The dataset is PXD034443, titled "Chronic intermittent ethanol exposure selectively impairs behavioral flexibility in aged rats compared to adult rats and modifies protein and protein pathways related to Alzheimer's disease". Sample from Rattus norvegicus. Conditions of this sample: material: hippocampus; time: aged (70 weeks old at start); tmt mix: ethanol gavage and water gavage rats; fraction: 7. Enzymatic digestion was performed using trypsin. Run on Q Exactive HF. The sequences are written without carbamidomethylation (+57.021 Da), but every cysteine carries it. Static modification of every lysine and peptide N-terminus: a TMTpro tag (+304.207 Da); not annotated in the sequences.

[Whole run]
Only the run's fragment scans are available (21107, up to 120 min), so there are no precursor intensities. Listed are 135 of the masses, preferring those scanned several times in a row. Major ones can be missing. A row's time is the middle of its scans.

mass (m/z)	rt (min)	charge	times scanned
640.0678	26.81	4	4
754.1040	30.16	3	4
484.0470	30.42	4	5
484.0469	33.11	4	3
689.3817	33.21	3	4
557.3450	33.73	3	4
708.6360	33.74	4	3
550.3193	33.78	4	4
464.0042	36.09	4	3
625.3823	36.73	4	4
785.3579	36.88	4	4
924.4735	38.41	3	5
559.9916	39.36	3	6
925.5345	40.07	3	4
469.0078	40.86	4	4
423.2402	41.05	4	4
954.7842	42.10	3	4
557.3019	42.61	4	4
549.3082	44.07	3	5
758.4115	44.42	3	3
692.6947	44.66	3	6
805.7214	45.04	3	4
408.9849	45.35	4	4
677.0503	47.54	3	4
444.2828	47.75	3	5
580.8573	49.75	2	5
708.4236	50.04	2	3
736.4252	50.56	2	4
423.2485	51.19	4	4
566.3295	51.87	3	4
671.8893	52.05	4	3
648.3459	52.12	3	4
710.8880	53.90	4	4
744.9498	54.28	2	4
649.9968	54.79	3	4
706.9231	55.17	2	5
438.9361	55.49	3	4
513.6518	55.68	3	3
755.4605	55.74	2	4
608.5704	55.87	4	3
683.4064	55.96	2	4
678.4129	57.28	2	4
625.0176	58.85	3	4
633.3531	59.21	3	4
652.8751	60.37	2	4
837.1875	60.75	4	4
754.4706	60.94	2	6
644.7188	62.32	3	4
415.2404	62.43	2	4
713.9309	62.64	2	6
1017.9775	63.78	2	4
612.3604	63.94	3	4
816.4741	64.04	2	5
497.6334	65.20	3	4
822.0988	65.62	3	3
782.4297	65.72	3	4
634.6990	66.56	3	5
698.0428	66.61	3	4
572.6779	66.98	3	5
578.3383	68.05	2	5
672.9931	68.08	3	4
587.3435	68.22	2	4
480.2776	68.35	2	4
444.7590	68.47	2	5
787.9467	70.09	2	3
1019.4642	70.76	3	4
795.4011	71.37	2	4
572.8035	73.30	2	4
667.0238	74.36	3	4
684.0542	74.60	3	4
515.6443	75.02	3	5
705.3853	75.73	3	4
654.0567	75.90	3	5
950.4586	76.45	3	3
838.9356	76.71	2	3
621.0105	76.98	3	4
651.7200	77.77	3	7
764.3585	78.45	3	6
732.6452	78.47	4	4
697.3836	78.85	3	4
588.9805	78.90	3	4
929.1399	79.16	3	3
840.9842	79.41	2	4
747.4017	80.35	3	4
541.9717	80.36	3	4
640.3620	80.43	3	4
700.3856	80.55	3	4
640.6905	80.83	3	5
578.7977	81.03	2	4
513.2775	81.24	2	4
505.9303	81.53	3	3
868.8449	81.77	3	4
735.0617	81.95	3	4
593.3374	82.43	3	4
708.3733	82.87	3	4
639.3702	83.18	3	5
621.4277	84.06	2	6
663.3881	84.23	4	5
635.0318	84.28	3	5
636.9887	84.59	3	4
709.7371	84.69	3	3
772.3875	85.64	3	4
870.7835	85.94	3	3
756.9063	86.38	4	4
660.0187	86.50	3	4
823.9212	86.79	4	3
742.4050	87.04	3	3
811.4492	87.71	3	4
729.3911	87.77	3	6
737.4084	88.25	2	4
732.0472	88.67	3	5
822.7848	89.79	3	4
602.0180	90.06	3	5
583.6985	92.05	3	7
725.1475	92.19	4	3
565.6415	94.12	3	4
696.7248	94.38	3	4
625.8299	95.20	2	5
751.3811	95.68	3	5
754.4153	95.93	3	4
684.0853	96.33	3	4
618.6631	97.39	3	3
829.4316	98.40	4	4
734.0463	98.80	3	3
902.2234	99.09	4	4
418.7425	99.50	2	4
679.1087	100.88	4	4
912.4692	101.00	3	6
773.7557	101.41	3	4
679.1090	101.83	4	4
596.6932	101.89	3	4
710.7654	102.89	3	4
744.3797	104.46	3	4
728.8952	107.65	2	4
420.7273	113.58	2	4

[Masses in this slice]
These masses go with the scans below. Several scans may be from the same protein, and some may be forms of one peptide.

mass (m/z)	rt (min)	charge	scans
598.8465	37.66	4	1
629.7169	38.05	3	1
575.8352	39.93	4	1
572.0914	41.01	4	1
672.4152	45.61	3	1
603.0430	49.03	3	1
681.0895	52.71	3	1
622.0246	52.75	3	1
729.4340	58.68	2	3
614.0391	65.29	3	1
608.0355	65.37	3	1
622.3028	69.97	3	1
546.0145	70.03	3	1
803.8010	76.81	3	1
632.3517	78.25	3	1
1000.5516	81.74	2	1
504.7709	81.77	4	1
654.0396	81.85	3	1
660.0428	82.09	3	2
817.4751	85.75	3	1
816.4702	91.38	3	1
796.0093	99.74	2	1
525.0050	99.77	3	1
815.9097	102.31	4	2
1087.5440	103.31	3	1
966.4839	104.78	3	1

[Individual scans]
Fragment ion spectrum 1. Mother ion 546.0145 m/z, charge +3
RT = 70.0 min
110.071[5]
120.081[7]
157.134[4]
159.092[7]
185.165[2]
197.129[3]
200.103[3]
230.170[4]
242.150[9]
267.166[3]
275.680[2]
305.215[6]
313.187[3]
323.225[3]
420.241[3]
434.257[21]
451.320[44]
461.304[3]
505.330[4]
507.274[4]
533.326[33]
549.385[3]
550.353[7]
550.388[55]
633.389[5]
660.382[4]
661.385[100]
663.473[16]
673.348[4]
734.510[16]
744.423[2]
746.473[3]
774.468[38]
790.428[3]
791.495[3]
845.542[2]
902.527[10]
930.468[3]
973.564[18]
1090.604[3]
Fragment annotation:
y1 +K	451.320
y2 +V	550.388
y3 +I	663.473
y4 +A	734.510
b1 +E	434.257
b2 +V	533.326
b3 +Q	661.385
b4 +L	774.468
b5 +Q	902.527
b6 +A	973.564
y5-17	845.542
a2	505.330
a3	633.389
a4	746.473
QA internal	200.103
QL internal	242.150
LQA internal	313.187
intact tag	305.215
Candidates:
1. EVQLQAIVK: 0.99
Protein: S-phase cyclin A-associated protein in the ER (Scaper, A0ABK0M1U7)

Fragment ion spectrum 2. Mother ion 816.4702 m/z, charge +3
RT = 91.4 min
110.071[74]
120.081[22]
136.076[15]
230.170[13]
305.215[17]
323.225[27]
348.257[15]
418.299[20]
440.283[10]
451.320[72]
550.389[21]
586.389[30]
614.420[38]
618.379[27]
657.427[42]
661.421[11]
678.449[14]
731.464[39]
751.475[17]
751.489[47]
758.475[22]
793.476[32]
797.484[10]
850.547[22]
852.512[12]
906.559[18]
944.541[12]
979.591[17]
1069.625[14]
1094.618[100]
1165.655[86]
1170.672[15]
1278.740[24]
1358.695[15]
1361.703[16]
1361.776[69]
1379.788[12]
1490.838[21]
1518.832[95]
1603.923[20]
Fragment annotation: none
Candidates: no confident match

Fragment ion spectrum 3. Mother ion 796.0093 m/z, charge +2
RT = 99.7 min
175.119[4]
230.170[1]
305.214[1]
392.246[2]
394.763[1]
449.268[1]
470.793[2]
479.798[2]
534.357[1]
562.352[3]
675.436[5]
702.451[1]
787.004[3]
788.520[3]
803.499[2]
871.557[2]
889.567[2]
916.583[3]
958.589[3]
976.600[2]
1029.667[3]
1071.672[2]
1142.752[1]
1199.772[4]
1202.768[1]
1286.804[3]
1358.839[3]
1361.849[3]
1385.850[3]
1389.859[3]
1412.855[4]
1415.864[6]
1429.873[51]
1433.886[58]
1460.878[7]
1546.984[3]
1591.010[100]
Fragment annotation:
y1 +R	175.119
y6	702.451
y7 +T	803.499
y8 +L	916.583
y9 +L	1029.667
y10 +L	1142.752
y11 +G	1199.772
b1 +S	392.246
b2 +G	449.268
b3 +L	562.352
b4 +L	675.436
b5 +L	788.520
b6 +T	889.567
b7 +S	976.600
b9 +IL	1202.768
b6-18	871.557
b7-18	958.589
b8-18	1071.672
a3	534.357
precursor-18^2	787.004
precursor	1591.010
intact tag	305.214
Candidates:
1. SGLLLTSILTLR: 0.99
Protein: Myelin-associated glycoprotein (Mag, P07722)

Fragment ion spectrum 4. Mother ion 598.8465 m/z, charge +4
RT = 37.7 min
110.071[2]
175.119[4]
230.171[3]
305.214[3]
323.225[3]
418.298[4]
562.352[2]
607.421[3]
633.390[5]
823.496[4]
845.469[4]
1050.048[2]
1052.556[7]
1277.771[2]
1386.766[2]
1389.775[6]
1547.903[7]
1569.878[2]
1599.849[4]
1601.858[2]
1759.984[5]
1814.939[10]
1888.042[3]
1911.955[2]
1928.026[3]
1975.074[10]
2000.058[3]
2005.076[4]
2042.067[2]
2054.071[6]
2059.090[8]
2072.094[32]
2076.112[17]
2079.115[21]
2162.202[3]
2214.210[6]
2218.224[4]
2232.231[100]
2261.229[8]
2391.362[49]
Fragment annotation:
y1 +R	175.119
y2 +K	607.421
y4 +SE	823.496
y7 +KYE	1547.903
y9 +PD	1759.984
y11 +GA	1888.042
y12 +S	1975.074
b1 +I	418.298
b3 +SG	562.352
b4 +A	633.390
b6 +PD	845.469
b7 +K	1277.771
b9 +YE	1569.878
intact tag	305.214
Candidates:
1. ISGAPDKYESEKR: 0.99
Protein: Myelin-associated glycoprotein (Mag, P07722)

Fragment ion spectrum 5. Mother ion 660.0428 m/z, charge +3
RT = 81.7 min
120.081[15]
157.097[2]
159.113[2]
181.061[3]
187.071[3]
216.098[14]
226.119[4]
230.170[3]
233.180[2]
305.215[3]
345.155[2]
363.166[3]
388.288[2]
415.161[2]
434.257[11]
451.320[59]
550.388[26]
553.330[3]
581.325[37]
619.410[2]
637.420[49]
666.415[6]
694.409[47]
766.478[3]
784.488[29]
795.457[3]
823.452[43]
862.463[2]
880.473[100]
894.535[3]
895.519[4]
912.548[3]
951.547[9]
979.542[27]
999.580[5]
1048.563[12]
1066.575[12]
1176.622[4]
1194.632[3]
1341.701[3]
Fragment annotation:
y1 +K	451.320
y2 +V	550.388
y3 +S	637.420
y4 +F	784.488
y5 +Q	912.548
y6 +S	999.580
b1 +E	434.257
b2 +F	581.325
b3 +I	694.409
b4 +E	823.452
b5 +G	880.473
b6 +V	979.542
b7 +S	1066.575
b8 +Q	1194.632
b9 +F	1341.701
y3-18	619.410
y4-18	766.478
y5-18	894.535
y5-17	895.519
b5-18	862.463
b7-18	1048.563
b8-18	1176.622
a2	553.330
a3	666.415
a4	795.457
a6	951.547
GV internal	157.097
EG internal	187.071
SQ internal	216.098
SQF-18 internal	345.155
SQF internal	363.166
F immonium	120.081
intact tag	305.215
Candidates:
1. EFIEGVSQFSVK: 0.99
Protein: Calcineurin subunit B type 1 (Ppp3r1, P63100)

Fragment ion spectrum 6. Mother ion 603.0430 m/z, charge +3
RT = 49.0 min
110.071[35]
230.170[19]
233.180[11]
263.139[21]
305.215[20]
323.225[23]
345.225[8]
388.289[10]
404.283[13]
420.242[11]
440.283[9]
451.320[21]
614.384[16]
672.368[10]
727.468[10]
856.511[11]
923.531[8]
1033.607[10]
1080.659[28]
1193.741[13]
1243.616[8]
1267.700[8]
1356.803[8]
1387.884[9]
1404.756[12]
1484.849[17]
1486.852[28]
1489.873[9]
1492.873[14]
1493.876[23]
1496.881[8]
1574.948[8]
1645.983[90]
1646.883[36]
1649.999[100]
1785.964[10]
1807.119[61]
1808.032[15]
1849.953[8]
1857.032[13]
Fragment annotation:
y1 +K	451.320
y2 +Y	614.384
y3 +I	727.468
y4 +E	856.511
y6 +KV	1387.884
b1 +D	420.242
b4 +KVE	1080.659
b5 +I	1193.741
b6 +Y	1356.803
precursor	1807.119
intact tag	305.215
Candidates:
1. DKVEIYK: 0.99
Protein: Exosome complex component CSL4 (Exosc1, A6JH93)

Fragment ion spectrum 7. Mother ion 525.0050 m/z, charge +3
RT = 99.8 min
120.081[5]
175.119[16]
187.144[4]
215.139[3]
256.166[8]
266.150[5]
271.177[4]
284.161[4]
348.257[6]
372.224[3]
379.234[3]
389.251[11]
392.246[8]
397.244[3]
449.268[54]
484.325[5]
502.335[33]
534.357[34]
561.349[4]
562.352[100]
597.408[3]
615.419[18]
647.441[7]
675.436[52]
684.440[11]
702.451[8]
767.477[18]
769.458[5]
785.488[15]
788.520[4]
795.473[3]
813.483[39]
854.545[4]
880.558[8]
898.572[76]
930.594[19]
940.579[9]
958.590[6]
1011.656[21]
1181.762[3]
Compared with scan 3, the neutral mass is about 18.01 Da lighter. The peaks in common include scan 3's b1, b2, b3, b4, b5, y1 and y6. Shifted by that mass: scan 3's b7 to 958.590, y7 to 785.488, y8 to 898.572, y9 to 1011.656, y11 to 1181.762.
Fragment annotation:
y1 +R	175.119
y3 +TL	389.251
y4 +L	502.335
y5 +I	615.419
y6 +S	702.451
y7 +T[Dehydrated]	785.488
y8 +L	898.572
y9 +L	1011.656
y11 +GL	1181.762
b1 +S	392.246
b2 +G	449.268
b3 +L	562.352
b4 +L	675.436
b5 +L	788.520
b7 +T[Dehydrated]S	958.590
y2-17	271.177
y3-17	372.224
y4-18	484.325
y5-18	597.408
y6-18	684.440
y7-18	767.477
y8-18	880.558
b7-18	940.579
a3	534.357
a4	647.441
a7	930.594
LT-28 internal	187.144
LT internal	215.139
LT[Dehydrated]S-18 internal	266.150
LT[Dehydrated]S internal	284.161
LLT[Dehydrated]S internal	397.244
Candidates:
1. SGLLLT[Dehydrated]SILTLR: 0.85
2. SGLLLTS[Dehydrated]ILTLR: 0.05
Same sequence; the site is what is uncertain.
Protein: Myelin-associated glycoprotein (Mag, P07722)

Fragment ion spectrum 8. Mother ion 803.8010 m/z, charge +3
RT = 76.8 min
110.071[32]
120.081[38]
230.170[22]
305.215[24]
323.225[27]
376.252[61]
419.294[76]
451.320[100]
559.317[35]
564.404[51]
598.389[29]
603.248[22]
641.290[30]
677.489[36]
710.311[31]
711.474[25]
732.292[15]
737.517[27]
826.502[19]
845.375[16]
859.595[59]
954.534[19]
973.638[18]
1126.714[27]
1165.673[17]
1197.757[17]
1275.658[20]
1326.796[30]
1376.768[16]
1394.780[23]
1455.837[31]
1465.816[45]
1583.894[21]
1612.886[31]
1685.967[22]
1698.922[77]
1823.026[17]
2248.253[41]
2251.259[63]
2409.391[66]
Fragment annotation:
y1 +K	451.320
y2 +F	598.389
y3 +L	711.474
y4 +D	826.502
b1 +K	737.517
b4 +LFE	1126.714
b5 +A	1197.757
b6 +E	1326.796
b7 +E	1455.837
b8 +Q	1583.894
b9 +D	1698.922
precursor	2409.391
F immonium	120.081
intact tag	305.215
Candidates:
1. KLFEAEEQDLFK: 0.99
Protein: EH domain-containing protein 1 (Ehd1, Q641Z6) (or a close relative)

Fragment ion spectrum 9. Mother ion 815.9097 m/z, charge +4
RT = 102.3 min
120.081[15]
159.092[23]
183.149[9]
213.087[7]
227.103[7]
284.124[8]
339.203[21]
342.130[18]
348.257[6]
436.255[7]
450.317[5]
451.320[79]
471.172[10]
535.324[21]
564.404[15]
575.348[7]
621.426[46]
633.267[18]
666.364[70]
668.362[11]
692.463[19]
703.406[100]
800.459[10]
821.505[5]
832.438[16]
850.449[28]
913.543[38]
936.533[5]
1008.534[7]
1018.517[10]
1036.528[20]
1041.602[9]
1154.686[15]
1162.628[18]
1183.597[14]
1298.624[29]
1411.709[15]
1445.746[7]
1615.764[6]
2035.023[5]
Fragment annotation:
y1 +K	451.320
y2 +I	564.404
y3 +G	621.426
y4 +A	692.463
y5 +E	821.505
y6 +D	936.533
y8 +PE	1162.628
y11 +PDA	1445.746
b1 +M	436.255
b2 +V	535.324
b3 +M	666.364
b5 +PS	850.449
b6 +W	1036.528
b7 +F	1183.597
b8 +D	1298.624
b9 +L	1411.709
b11 +M[Oxidation]G	1615.764
b5-18	832.438
b6-18	1018.517
a6	1008.534
PD internal	213.087
PE internal	227.103
PDA internal	284.124
PED internal	342.130
PEDE internal	471.172
PSWFD internal	633.267
F immonium	120.081
W immonium	159.092
Candidates:
1. MVMPSWFDLM[Oxidation]GLSPDAPEDEAGIK: 0.99
Protein: Acyl-protein thioesterase 2 (Lypla2, Q9QYL8)

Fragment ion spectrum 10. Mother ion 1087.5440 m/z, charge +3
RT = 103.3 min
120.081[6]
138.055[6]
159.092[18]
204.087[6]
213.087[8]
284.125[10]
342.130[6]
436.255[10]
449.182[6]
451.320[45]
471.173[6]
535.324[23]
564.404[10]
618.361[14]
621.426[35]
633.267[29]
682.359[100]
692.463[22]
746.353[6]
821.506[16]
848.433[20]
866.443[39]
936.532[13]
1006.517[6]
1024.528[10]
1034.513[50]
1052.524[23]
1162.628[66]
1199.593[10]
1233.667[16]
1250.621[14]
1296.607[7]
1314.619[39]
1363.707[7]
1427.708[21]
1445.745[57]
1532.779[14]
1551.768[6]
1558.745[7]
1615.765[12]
Same neutral mass as scan 9, at another charge. A modification may sit on another residue here, which would move the fragments between the two sites. Shared peaks include scan 9's y1, y2, y3, y4, y5, y6, y8 and y11.
Fragment annotation:
y1 +K	451.320
y2 +I	564.404
y3 +G	621.426
y4 +A	692.463
y5 +E	821.506
y6 +D	936.532
y8 +PE	1162.628
y9 +A	1233.667
y11 +PD	1445.745
y12 +S	1532.779
b1 +M	436.255
b2 +V	535.324
b3 +M[Oxidation]	682.359
b5 +PS	866.443
b6 +W	1052.524
b7 +F	1199.593
b8 +D	1314.619
b9 +L	1427.708
b10 +M	1558.745
b11 +G	1615.765
b3-64	618.361
b5-18	848.433
b6-18	1034.513
b8-64	1250.621
b8-18	1296.607
b9-64	1363.707
b11-64	1551.768
a6	1024.528
PD internal	213.087
PDA internal	284.125
PED internal	342.130
WFD internal	449.182
PEDE internal	471.173
PSWFD internal	633.267
PSWFDL internal	746.353
F immonium	120.081
W immonium	159.092
Candidates:
1. MVM[Oxidation]PSWFDLMGLSPDAPEDEAGIK: 0.99
Protein: Acyl-protein thioesterase 2 (Lypla2, Q9QYL8)

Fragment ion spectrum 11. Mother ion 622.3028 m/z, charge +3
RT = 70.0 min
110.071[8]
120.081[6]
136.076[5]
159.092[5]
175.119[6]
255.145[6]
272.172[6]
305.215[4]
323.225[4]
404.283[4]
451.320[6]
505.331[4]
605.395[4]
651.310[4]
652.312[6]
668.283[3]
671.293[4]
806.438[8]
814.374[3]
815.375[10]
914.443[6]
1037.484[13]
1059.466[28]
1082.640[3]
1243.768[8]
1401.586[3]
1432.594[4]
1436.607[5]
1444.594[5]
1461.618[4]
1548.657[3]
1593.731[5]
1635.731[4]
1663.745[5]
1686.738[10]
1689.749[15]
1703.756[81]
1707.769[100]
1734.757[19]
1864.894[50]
Fragment annotation:
y1 +R	175.119
y2 +P	272.172
y9	1037.484
y12 +TWD[Cation:Na]	1461.618
b1 +V	404.283
b2 +T	505.331
b11	1593.731
y2-17	255.145
y12-17	1444.594
precursor	1864.894
F immonium	120.081
W immonium	159.092
intact tag	305.215
Candidates:
1. VTWDSSFCAVNPR + a sodium ion in place of a proton (+21.982 Da) (site open): 0.40
Protein: Coronin (Coro1c, A6J220), if the peptide is right

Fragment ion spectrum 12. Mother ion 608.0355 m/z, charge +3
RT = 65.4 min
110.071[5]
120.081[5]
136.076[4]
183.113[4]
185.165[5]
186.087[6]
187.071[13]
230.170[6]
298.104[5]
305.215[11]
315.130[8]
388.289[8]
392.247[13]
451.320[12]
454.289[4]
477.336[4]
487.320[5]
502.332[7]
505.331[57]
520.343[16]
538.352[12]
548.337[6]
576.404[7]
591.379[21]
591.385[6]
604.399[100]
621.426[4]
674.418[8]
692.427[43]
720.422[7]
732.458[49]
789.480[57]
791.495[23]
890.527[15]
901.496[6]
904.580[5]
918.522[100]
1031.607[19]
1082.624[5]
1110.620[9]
Fragment annotation:
y1 +K	451.320
y2 +S[Dehydrated]	520.343
y3 +A	591.379
y4 +T	692.427
y5 +V	791.495
y6 +L	904.580
b1 +S	392.247
b2 +L	505.331
b3 +V	604.399
b4 +Q	732.458
b5 +G	789.480
b6 +E	918.522
b7 +L	1031.607
y2-18	502.332
y4-18	674.418
b2-18	487.320
b6-17	901.496
a2	477.336
a3	576.404
a6	890.527
QG internal	186.087
GE internal	187.071
QGE internal	315.130
intact tag	305.215
Candidates:
1. SLVQGELVTAS[Dehydrated]K: 0.85
Protein: Alpha-adducin (Add1, Q63028)

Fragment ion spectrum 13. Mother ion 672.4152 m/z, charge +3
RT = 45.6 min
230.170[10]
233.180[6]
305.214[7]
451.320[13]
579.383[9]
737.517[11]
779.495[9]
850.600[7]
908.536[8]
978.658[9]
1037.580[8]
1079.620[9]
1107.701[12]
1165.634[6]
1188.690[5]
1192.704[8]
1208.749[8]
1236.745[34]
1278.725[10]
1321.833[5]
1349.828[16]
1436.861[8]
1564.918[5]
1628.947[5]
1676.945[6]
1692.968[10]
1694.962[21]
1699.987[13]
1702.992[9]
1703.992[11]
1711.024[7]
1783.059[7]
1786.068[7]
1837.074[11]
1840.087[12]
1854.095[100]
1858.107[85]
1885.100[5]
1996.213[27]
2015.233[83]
Fragment annotation:
y1 +K	451.320
y2 +Q	579.383
y4 +IS	779.495
y5 +E	908.536
y6 +E	1037.580
y7 +Q	1165.634
y8 +I	1278.725
b1 +K	737.517
b2 +I	850.600
b3 +Q	978.658
b4 +E	1107.701
b5 +E	1236.745
b6 +I	1349.828
b7 +S	1436.861
b8 +Q	1564.918
a5	1208.749
a6	1321.833
precursor	2015.233
intact tag	305.214
Candidates:
1. KIQEEISQK: 0.99
Protein: Palmdelphin (Palmd, Q4KM62)

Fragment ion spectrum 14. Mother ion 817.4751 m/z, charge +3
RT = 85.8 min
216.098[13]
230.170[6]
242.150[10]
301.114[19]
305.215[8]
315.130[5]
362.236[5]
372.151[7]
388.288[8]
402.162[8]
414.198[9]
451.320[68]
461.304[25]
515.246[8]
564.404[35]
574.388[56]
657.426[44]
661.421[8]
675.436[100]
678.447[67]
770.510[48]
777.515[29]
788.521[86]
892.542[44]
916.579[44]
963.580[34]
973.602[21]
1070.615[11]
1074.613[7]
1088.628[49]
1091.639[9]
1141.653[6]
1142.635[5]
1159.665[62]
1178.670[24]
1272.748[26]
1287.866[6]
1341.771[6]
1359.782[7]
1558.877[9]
Fragment annotation:
y1 +K	451.320
y2 +L	564.404
y3 +N	678.447
y4 +V	777.515
y5 +D	892.542
y6 +A	963.580
y7 +Q	1091.639
y8 +S	1178.670
b1 +G	362.236
b2 +V	461.304
b3 +L	574.388
b4 +T	675.436
b5 +L	788.521
b6 +Q	916.579
b7 +G	973.602
b8 +D	1088.628
b9 +A	1159.665
b10 +L	1272.748
b11 +S	1359.782
b13 +QA	1558.877
y3-17	661.421
y7-17	1074.613
b4-18	657.426
b5-18	770.510
b8-18	1070.615
b9-18	1141.653
b9-17	1142.635
b11-18	1341.771
SQ internal	216.098
LQ internal	242.150
QGD internal	301.114
QAD internal	315.130
QGDA internal	372.151
SQAD internal	402.162
LQGD internal	414.198
intact tag	305.215
Candidates:
1. GVLTLQGDALSQADVNLK: 0.99
Protein: Protein rogdi homolog (Rogdi, Q4V7D2)

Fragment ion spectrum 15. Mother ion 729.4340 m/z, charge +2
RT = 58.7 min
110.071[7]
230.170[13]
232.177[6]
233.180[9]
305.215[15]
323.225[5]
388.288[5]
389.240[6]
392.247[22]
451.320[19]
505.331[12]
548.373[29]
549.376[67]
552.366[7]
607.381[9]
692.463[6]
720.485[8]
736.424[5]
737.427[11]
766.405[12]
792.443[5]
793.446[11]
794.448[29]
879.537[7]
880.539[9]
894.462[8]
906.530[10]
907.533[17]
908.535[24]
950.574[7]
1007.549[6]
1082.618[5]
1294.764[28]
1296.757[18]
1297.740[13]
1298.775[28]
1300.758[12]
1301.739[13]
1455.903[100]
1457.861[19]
Fragment annotation:
y1 +K	451.320
y3 +QL	692.463
y7	1082.618
b5	766.405
b6 +Q	894.462
b7 +L	1007.549
precursor	1457.861
intact tag	305.215
Candidates:
1. AGAFDQLK: 0.90
Protein: Signal recognition particle subunit SRP54 (Srp54, Q6AYB5)

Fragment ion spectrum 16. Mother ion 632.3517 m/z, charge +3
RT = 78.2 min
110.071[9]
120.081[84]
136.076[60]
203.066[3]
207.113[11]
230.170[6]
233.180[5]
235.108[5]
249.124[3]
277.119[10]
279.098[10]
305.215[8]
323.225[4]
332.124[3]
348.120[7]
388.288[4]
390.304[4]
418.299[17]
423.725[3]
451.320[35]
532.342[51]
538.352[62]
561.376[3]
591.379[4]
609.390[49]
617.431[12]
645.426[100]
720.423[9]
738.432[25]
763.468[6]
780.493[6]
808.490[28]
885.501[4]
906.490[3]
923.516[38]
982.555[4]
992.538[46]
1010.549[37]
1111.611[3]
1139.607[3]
Fragment annotation:
y1 +K	451.320
y2 +S	538.352
y3 +A	609.390
y4 +E	738.432
y5 +F	885.501
b1 +I	418.299
b2 +N	532.342
b3 +L	645.426
b4 +Y	808.490
b5 +D	923.516
b6 +S	1010.549
y3-18	591.379
y4-18	720.423
b5-17	906.490
b6-18	992.538
b7-18	1139.607
a1	390.304
a3	617.431
a4	780.493
a6	982.555
DS internal	203.066
SF-28 internal	207.113
SF internal	235.108
FE-28 internal	249.124
FE internal	277.119
YD internal	279.098
F immonium	120.081
Y immonium	136.076
intact tag	305.215
Candidates:
1. INLYDSFEASK: 0.99
Protein: Glutamate receptor ionotropic, kainate 2 (Grik2, P42260)

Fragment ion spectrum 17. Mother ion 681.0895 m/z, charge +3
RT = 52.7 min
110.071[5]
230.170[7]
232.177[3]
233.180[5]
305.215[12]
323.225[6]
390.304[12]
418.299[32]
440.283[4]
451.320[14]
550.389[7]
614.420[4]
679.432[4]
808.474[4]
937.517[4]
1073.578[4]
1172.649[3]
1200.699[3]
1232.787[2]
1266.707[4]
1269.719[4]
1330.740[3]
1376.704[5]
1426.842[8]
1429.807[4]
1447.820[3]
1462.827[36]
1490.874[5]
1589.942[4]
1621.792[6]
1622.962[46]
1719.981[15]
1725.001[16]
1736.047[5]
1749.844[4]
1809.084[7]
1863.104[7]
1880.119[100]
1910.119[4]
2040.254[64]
Fragment annotation: none
Candidates: no confident match

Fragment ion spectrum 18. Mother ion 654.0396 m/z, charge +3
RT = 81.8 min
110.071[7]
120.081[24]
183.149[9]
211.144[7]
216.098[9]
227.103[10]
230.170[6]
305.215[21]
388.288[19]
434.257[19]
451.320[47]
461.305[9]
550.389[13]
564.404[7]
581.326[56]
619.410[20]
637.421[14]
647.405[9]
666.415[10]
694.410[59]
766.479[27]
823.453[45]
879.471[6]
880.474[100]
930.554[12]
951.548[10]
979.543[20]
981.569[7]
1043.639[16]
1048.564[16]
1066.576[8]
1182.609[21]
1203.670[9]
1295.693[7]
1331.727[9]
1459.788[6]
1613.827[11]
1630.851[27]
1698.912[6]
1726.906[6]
Against scan 5, the neutral mass is about 18.01 Da lighter. Recurring here: that scan's b2, b3, b4, b5, b6, b7, y1 and y2. Shifted by that mass: scan 5's y3 to 619.410, y4 to 766.479, y6 to 981.569.
Fragment annotation:
y1 +K	451.320
y2 +V	550.389
y3 +S[Dehydrated]	619.410
y4 +F	766.479
y6 +SQ	981.569
b1 +E	434.257
b2 +F	581.326
b3 +I	694.410
b4 +E	823.453
b5 +G	880.474
b6 +V	979.543
b7 +S	1066.576
b7-18	1048.564
a3	666.415
a6	951.548
SQ internal	216.098
F immonium	120.081
intact tag	305.215
Candidates:
1. EFIEGVSQFS[Dehydrated]VK: 0.80
Protein: Calcineurin subunit B type 1 (Ppp3r1, P63100), if the peptide is right

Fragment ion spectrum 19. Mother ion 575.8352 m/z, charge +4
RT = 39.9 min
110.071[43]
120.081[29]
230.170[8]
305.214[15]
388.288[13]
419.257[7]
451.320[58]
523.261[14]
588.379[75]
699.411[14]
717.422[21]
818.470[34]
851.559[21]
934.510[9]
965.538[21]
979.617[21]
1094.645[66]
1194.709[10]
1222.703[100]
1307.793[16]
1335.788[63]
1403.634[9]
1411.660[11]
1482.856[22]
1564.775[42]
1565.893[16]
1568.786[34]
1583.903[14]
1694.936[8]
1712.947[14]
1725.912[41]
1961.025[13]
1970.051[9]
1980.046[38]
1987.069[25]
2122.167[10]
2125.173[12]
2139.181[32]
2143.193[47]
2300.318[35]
Fragment annotation:
y1 +K	451.320
y2 +H	588.379
y3 +E	717.422
y4 +T	818.470
y5 +F	965.538
b1 +N	419.257
b2 +K	851.559
b3 +Q	979.617
b4 +D	1094.645
b5 +Q	1222.703
b6 +L	1335.788
b7 +F	1482.856
b8 +T	1583.903
b9 +E	1712.947
y3-18	699.411
b8-18	1565.893
b9-18	1694.936
a5	1194.709
a6	1307.793
precursor	2300.318
H immonium	110.071
F immonium	120.081
intact tag	305.214
Candidates:
1. NKQDQLFTEHK: 0.99
Protein: GATOR2 complex protein WDR24 (Wdr24, A0A8I6AND7)

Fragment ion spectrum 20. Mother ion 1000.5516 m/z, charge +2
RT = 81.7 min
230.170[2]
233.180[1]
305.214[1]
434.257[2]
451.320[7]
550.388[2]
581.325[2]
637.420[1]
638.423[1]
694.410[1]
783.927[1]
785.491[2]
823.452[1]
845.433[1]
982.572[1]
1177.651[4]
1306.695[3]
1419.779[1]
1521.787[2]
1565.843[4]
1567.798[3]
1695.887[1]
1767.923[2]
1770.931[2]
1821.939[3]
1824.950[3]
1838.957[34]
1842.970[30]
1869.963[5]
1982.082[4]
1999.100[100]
Fragment annotation:
y1 +K	451.320
y2 +V	550.388
y3 +S	637.420
y9	1306.695
y10 +I	1419.779
y11^2 +F	783.927
b1 +E	434.257
b2 +F	581.325
b3 +I	694.410
b4 +E[Cation:Na]	845.433
intact tag	305.214
Candidates:
1. EFIEGVSQFSVK and a sodium ion in place of a proton (+21.982 Da), position not fixed by the fragments: 0.40
Protein: Calcineurin subunit B type 1 (Ppp3r1, P63100), if the peptide is right

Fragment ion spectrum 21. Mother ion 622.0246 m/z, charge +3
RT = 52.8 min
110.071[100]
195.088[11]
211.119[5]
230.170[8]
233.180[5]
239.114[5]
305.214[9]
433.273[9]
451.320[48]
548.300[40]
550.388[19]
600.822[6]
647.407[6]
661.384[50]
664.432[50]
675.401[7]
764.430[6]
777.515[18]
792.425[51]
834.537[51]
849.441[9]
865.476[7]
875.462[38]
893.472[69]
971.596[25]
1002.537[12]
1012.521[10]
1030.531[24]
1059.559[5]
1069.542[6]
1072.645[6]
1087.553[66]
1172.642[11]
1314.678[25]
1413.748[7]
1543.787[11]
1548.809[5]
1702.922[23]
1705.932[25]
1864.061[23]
Fragment annotation:
y1 +K	451.320
y2 +V	550.388
y3 +N	664.432
y4 +I	777.515
y5 +G	834.537
y6 +H	971.596
y7 +T	1072.645
b1 +Q	433.273
b2 +D	548.300
b3 +L	661.384
b4 +M	792.425
b5 +T	893.472
b6 +H	1030.531
b7 +G	1087.553
b8^2 +I	600.822
b9 +N	1314.678
b10 +V	1413.748
y3-17	647.407
b5-18	875.462
b6-18	1012.521
b7-18	1069.542
a4	764.430
a5	865.476
a6	1002.537
a7	1059.559
precursor	1864.061
HG internal	195.088
TH-28 internal	211.119
TH internal	239.114
H immonium	110.071
intact tag	305.214
Candidates:
1. QDLMTHGINVK: 0.99
Protein: cysteine--tRNA ligase (Cars2, A0A8I5ZXZ9)

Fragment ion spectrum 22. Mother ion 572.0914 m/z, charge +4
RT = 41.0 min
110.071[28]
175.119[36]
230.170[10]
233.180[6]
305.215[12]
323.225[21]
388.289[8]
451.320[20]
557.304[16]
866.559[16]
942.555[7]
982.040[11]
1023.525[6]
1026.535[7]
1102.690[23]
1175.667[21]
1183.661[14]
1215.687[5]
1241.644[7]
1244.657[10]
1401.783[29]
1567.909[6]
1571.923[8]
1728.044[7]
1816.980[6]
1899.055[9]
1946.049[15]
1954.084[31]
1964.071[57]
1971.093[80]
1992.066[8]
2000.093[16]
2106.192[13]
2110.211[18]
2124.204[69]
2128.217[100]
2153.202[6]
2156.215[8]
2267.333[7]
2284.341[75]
Fragment annotation:
y1 +R	175.119
y5	557.304
y7 +LK	1102.690
b2 +KE	866.559
b4 +W[Oxidation]D	1183.661
y9-18	1401.783
intact tag	305.215
Candidates:
1. KEW[Oxidation]DLKPVADR: 0.40
Protein: Multifunctional fusion protein (Aldh4a1, B4F768), if the peptide is right

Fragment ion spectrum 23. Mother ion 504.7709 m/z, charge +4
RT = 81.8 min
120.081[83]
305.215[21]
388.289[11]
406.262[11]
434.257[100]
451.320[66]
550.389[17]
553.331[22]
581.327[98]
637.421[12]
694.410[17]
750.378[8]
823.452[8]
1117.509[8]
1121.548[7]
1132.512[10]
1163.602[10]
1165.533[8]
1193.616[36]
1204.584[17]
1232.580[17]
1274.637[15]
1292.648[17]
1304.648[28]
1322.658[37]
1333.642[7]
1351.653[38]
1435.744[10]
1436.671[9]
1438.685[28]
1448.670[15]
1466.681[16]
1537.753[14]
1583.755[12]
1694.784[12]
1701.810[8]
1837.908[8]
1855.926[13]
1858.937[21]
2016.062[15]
Fragment annotation: none
Candidates: no peptide assigned

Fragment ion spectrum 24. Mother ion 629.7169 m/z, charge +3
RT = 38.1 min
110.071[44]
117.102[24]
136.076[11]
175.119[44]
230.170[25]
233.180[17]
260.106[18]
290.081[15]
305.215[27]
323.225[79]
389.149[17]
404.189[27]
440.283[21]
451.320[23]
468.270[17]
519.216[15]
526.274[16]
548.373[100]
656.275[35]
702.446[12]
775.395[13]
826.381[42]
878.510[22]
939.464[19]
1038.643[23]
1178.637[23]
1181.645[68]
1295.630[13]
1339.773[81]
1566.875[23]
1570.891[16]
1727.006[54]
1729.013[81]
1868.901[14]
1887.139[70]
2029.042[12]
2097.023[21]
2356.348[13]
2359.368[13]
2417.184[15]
Fragment annotation:
y1 +K	451.320
y2 +P	548.373
b4	1038.643
b7 +SVD	1339.773
precursor	1887.139
intact tag	305.215
Candidates:
1. VKSDSVDPK: 0.99
Protein: GRB2 associated regulator of MAPK1 subtype 1 (Garem1, A0A8I6AHF4)

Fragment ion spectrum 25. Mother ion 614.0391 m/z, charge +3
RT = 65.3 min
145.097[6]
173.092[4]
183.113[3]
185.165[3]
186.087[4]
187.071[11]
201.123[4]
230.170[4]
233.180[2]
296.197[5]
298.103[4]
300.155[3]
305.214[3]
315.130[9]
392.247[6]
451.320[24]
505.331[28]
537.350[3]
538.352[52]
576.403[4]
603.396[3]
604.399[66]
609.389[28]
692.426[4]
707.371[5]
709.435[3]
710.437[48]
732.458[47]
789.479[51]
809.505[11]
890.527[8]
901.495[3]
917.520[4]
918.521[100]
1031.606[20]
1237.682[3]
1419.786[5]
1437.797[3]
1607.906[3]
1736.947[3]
Against scan 12, this peptide measures about 18.01 Da heavier. Shared peaks include scan 12's b1, b2, b3, b4, b5, b6, b7 and y1. Shifted by that mass: scan 12's y2 to 538.352, y3 to 609.389, y4 to 710.437, y5 to 809.505.
Fragment annotation:
y1 +K	451.320
y2 +S	538.352
y3 +A	609.389
y4 +T	710.437
y5 +V	809.505
b1 +S	392.247
b2 +L	505.331
b3 +V	604.399
b4 +Q	732.458
b5 +G	789.479
b6 +E	918.521
b7 +L	1031.606
y4-18	692.426
b6-17	901.495
a3	576.403
a6	890.527
TA-28 internal	145.097
TA internal	173.092
VT-18 internal	183.113
QG internal	186.087
GE internal	187.071
VT internal	201.123
GEL internal	300.155
QGE internal	315.130
intact tag	305.214
Candidates:
1. SLVQGELVTASK: 0.99
Protein: Alpha-adducin (Add1, Q63028)

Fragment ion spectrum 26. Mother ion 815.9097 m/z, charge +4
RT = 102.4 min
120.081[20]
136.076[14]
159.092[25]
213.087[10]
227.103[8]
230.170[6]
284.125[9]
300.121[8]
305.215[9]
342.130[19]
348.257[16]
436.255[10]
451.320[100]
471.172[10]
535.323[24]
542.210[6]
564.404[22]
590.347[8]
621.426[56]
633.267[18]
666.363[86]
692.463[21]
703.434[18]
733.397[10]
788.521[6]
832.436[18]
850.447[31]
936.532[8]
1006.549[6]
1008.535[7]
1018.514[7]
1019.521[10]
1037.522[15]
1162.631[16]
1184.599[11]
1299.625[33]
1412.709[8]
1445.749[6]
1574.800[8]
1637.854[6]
The same precursor as scan 9 and at about the same time. The peaks in common include that scan's b5, y1, y2, y3, y4, y6, y8 and y11.
Fragment annotation:
y1 +K	451.320
y2 +I	564.404
y3 +G	621.426
y4 +A	692.463
y6 +DE	936.532
y8 +PE	1162.631
y11 +PDA	1445.749
b1 +M	436.255
b2 +V	535.323
b3 +M	666.363
b5 +PS	850.447
b5-18	832.436
b6-18	1018.514
PD internal	213.087
PE internal	227.103
PDA internal	284.125
SPD internal	300.121
PED internal	342.130
PEDE internal	471.172
PEDEA internal	542.210
PSWFD internal	633.267
F immonium	120.081
W immonium	159.092
intact tag	305.215
Candidates:
1. MVMPSWFDLM[Oxidation]GLSPDAPEDEAGIK: 0.90
Protein: Acyl-protein thioesterase 2 (Lypla2, Q9QYL8)

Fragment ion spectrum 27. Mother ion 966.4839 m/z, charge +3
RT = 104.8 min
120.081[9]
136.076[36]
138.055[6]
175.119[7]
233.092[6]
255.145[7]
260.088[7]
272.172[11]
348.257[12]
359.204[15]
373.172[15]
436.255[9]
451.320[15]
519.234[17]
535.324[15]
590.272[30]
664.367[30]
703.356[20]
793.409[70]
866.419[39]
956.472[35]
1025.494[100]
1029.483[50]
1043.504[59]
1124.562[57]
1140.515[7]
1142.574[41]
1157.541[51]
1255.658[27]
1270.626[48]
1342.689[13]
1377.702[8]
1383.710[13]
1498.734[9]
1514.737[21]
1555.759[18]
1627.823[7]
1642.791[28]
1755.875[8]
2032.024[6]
Fragment annotation:
y1 +R	175.119
y2 +P	272.172
y3 +S	359.204
y4 +C	519.234
y5 +A	590.272
y6 +L	703.356
y7 +Y	866.419
y8 +Y	1029.483
y9 +Q	1157.541
y10 +L	1270.626
y11 +I	1383.710
y12 +D	1498.734
y13 +G	1555.759
y14 +S	1642.791
y15 +L	1755.875
b1 +M	436.255
b2 +V	535.324
b3 +E	664.367
b4 +E	793.409
b5 +Y	956.472
b6 +S	1043.504
b7 +V	1142.574
b8 +L	1255.658
b9 +S	1342.689
b11 +GD	1514.737
b12 +I	1627.823
b15 +LQY	2032.024
y2-17	255.145
y9-17	1140.515
b6-18	1025.494
b7-18	1124.562
SGD internal	260.088
LSGD internal	373.172
Y immonium	136.076
Candidates:
1. MVEEYSVLSGDILQYYLACSPR: 0.99
Protein: Protein tweety homolog (Ttyh3, A0A0G2K0W3)

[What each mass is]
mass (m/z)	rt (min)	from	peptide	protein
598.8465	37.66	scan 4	ISGAPDKYESEKR	Mag
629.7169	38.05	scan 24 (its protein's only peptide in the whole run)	VKSDSVDPK	Garem1 (rests on one peptide)
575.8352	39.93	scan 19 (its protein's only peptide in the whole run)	NKQDQLFTEHK	Wdr24 (rests on one peptide)
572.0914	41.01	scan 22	KEW[Oxidation]DLKPVADR (only a guess)	Aldh4a1, if the peptide is right
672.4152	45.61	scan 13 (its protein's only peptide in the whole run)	KIQEEISQK	Palmd (rests on one peptide)
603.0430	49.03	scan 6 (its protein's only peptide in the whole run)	DKVEIYK	Exosc1 (rests on one peptide)
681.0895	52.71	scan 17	unknown	-
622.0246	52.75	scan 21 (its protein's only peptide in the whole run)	QDLMTHGINVK	Cars2 (rests on one peptide)
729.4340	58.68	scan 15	AGAFDQLK	Srp54
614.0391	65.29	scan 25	SLVQGELVTASK	Add1
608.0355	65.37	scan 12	SLVQGELVTAS[Dehydrated]K	Add1
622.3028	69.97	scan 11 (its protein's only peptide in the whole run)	VTWDSSFCAVNPR with a sodium ion in place of a proton (+21.982 Da); the site is not settled (only a guess)	Coro1c, if the peptide is right (rests on one peptide)
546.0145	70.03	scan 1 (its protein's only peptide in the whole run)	EVQLQAIVK	Scaper (rests on one peptide)
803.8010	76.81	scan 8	KLFEAEEQDLFK	Ehd1 (or a close relative)
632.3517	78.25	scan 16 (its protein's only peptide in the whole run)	INLYDSFEASK	Grik2 (rests on one peptide)
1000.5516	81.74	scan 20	EFIEGVSQFSVK plus a sodium ion in place of a proton (+21.982 Da), site not determined (only a guess)	Ppp3r1, if the peptide is right
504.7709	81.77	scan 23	unknown	-
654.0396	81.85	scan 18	EFIEGVSQFS[Dehydrated]VK (uncertain)	Ppp3r1, if the peptide is right
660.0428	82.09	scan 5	EFIEGVSQFSVK	Ppp3r1
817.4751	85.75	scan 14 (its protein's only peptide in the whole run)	GVLTLQGDALSQADVNLK	Rogdi (rests on one peptide)
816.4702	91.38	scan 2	unknown	-
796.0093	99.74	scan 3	SGLLLTSILTLR	Mag
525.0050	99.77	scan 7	SGLLLT[Dehydrated]SILTLR (site uncertain)	Mag
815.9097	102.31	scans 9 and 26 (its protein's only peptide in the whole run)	MVMPSWFDLM[Oxidation]GLSPDAPEDEAGIK	Lypla2 (rests on one peptide)
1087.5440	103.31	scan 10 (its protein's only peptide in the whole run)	MVM[Oxidation]PSWFDLMGLSPDAPEDEAGIK	Lypla2 (rests on one peptide)
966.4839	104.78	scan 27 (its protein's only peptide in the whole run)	MVEEYSVLSGDILQYYLACSPR	Ttyh3 (rests on one peptide)

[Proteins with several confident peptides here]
- Scans 3, 4 and 7: 2 peptides of Myelin-associated glycoprotein (Mag, P07722). These scans cover residues 466-477 and 564-576 of its 626 residues.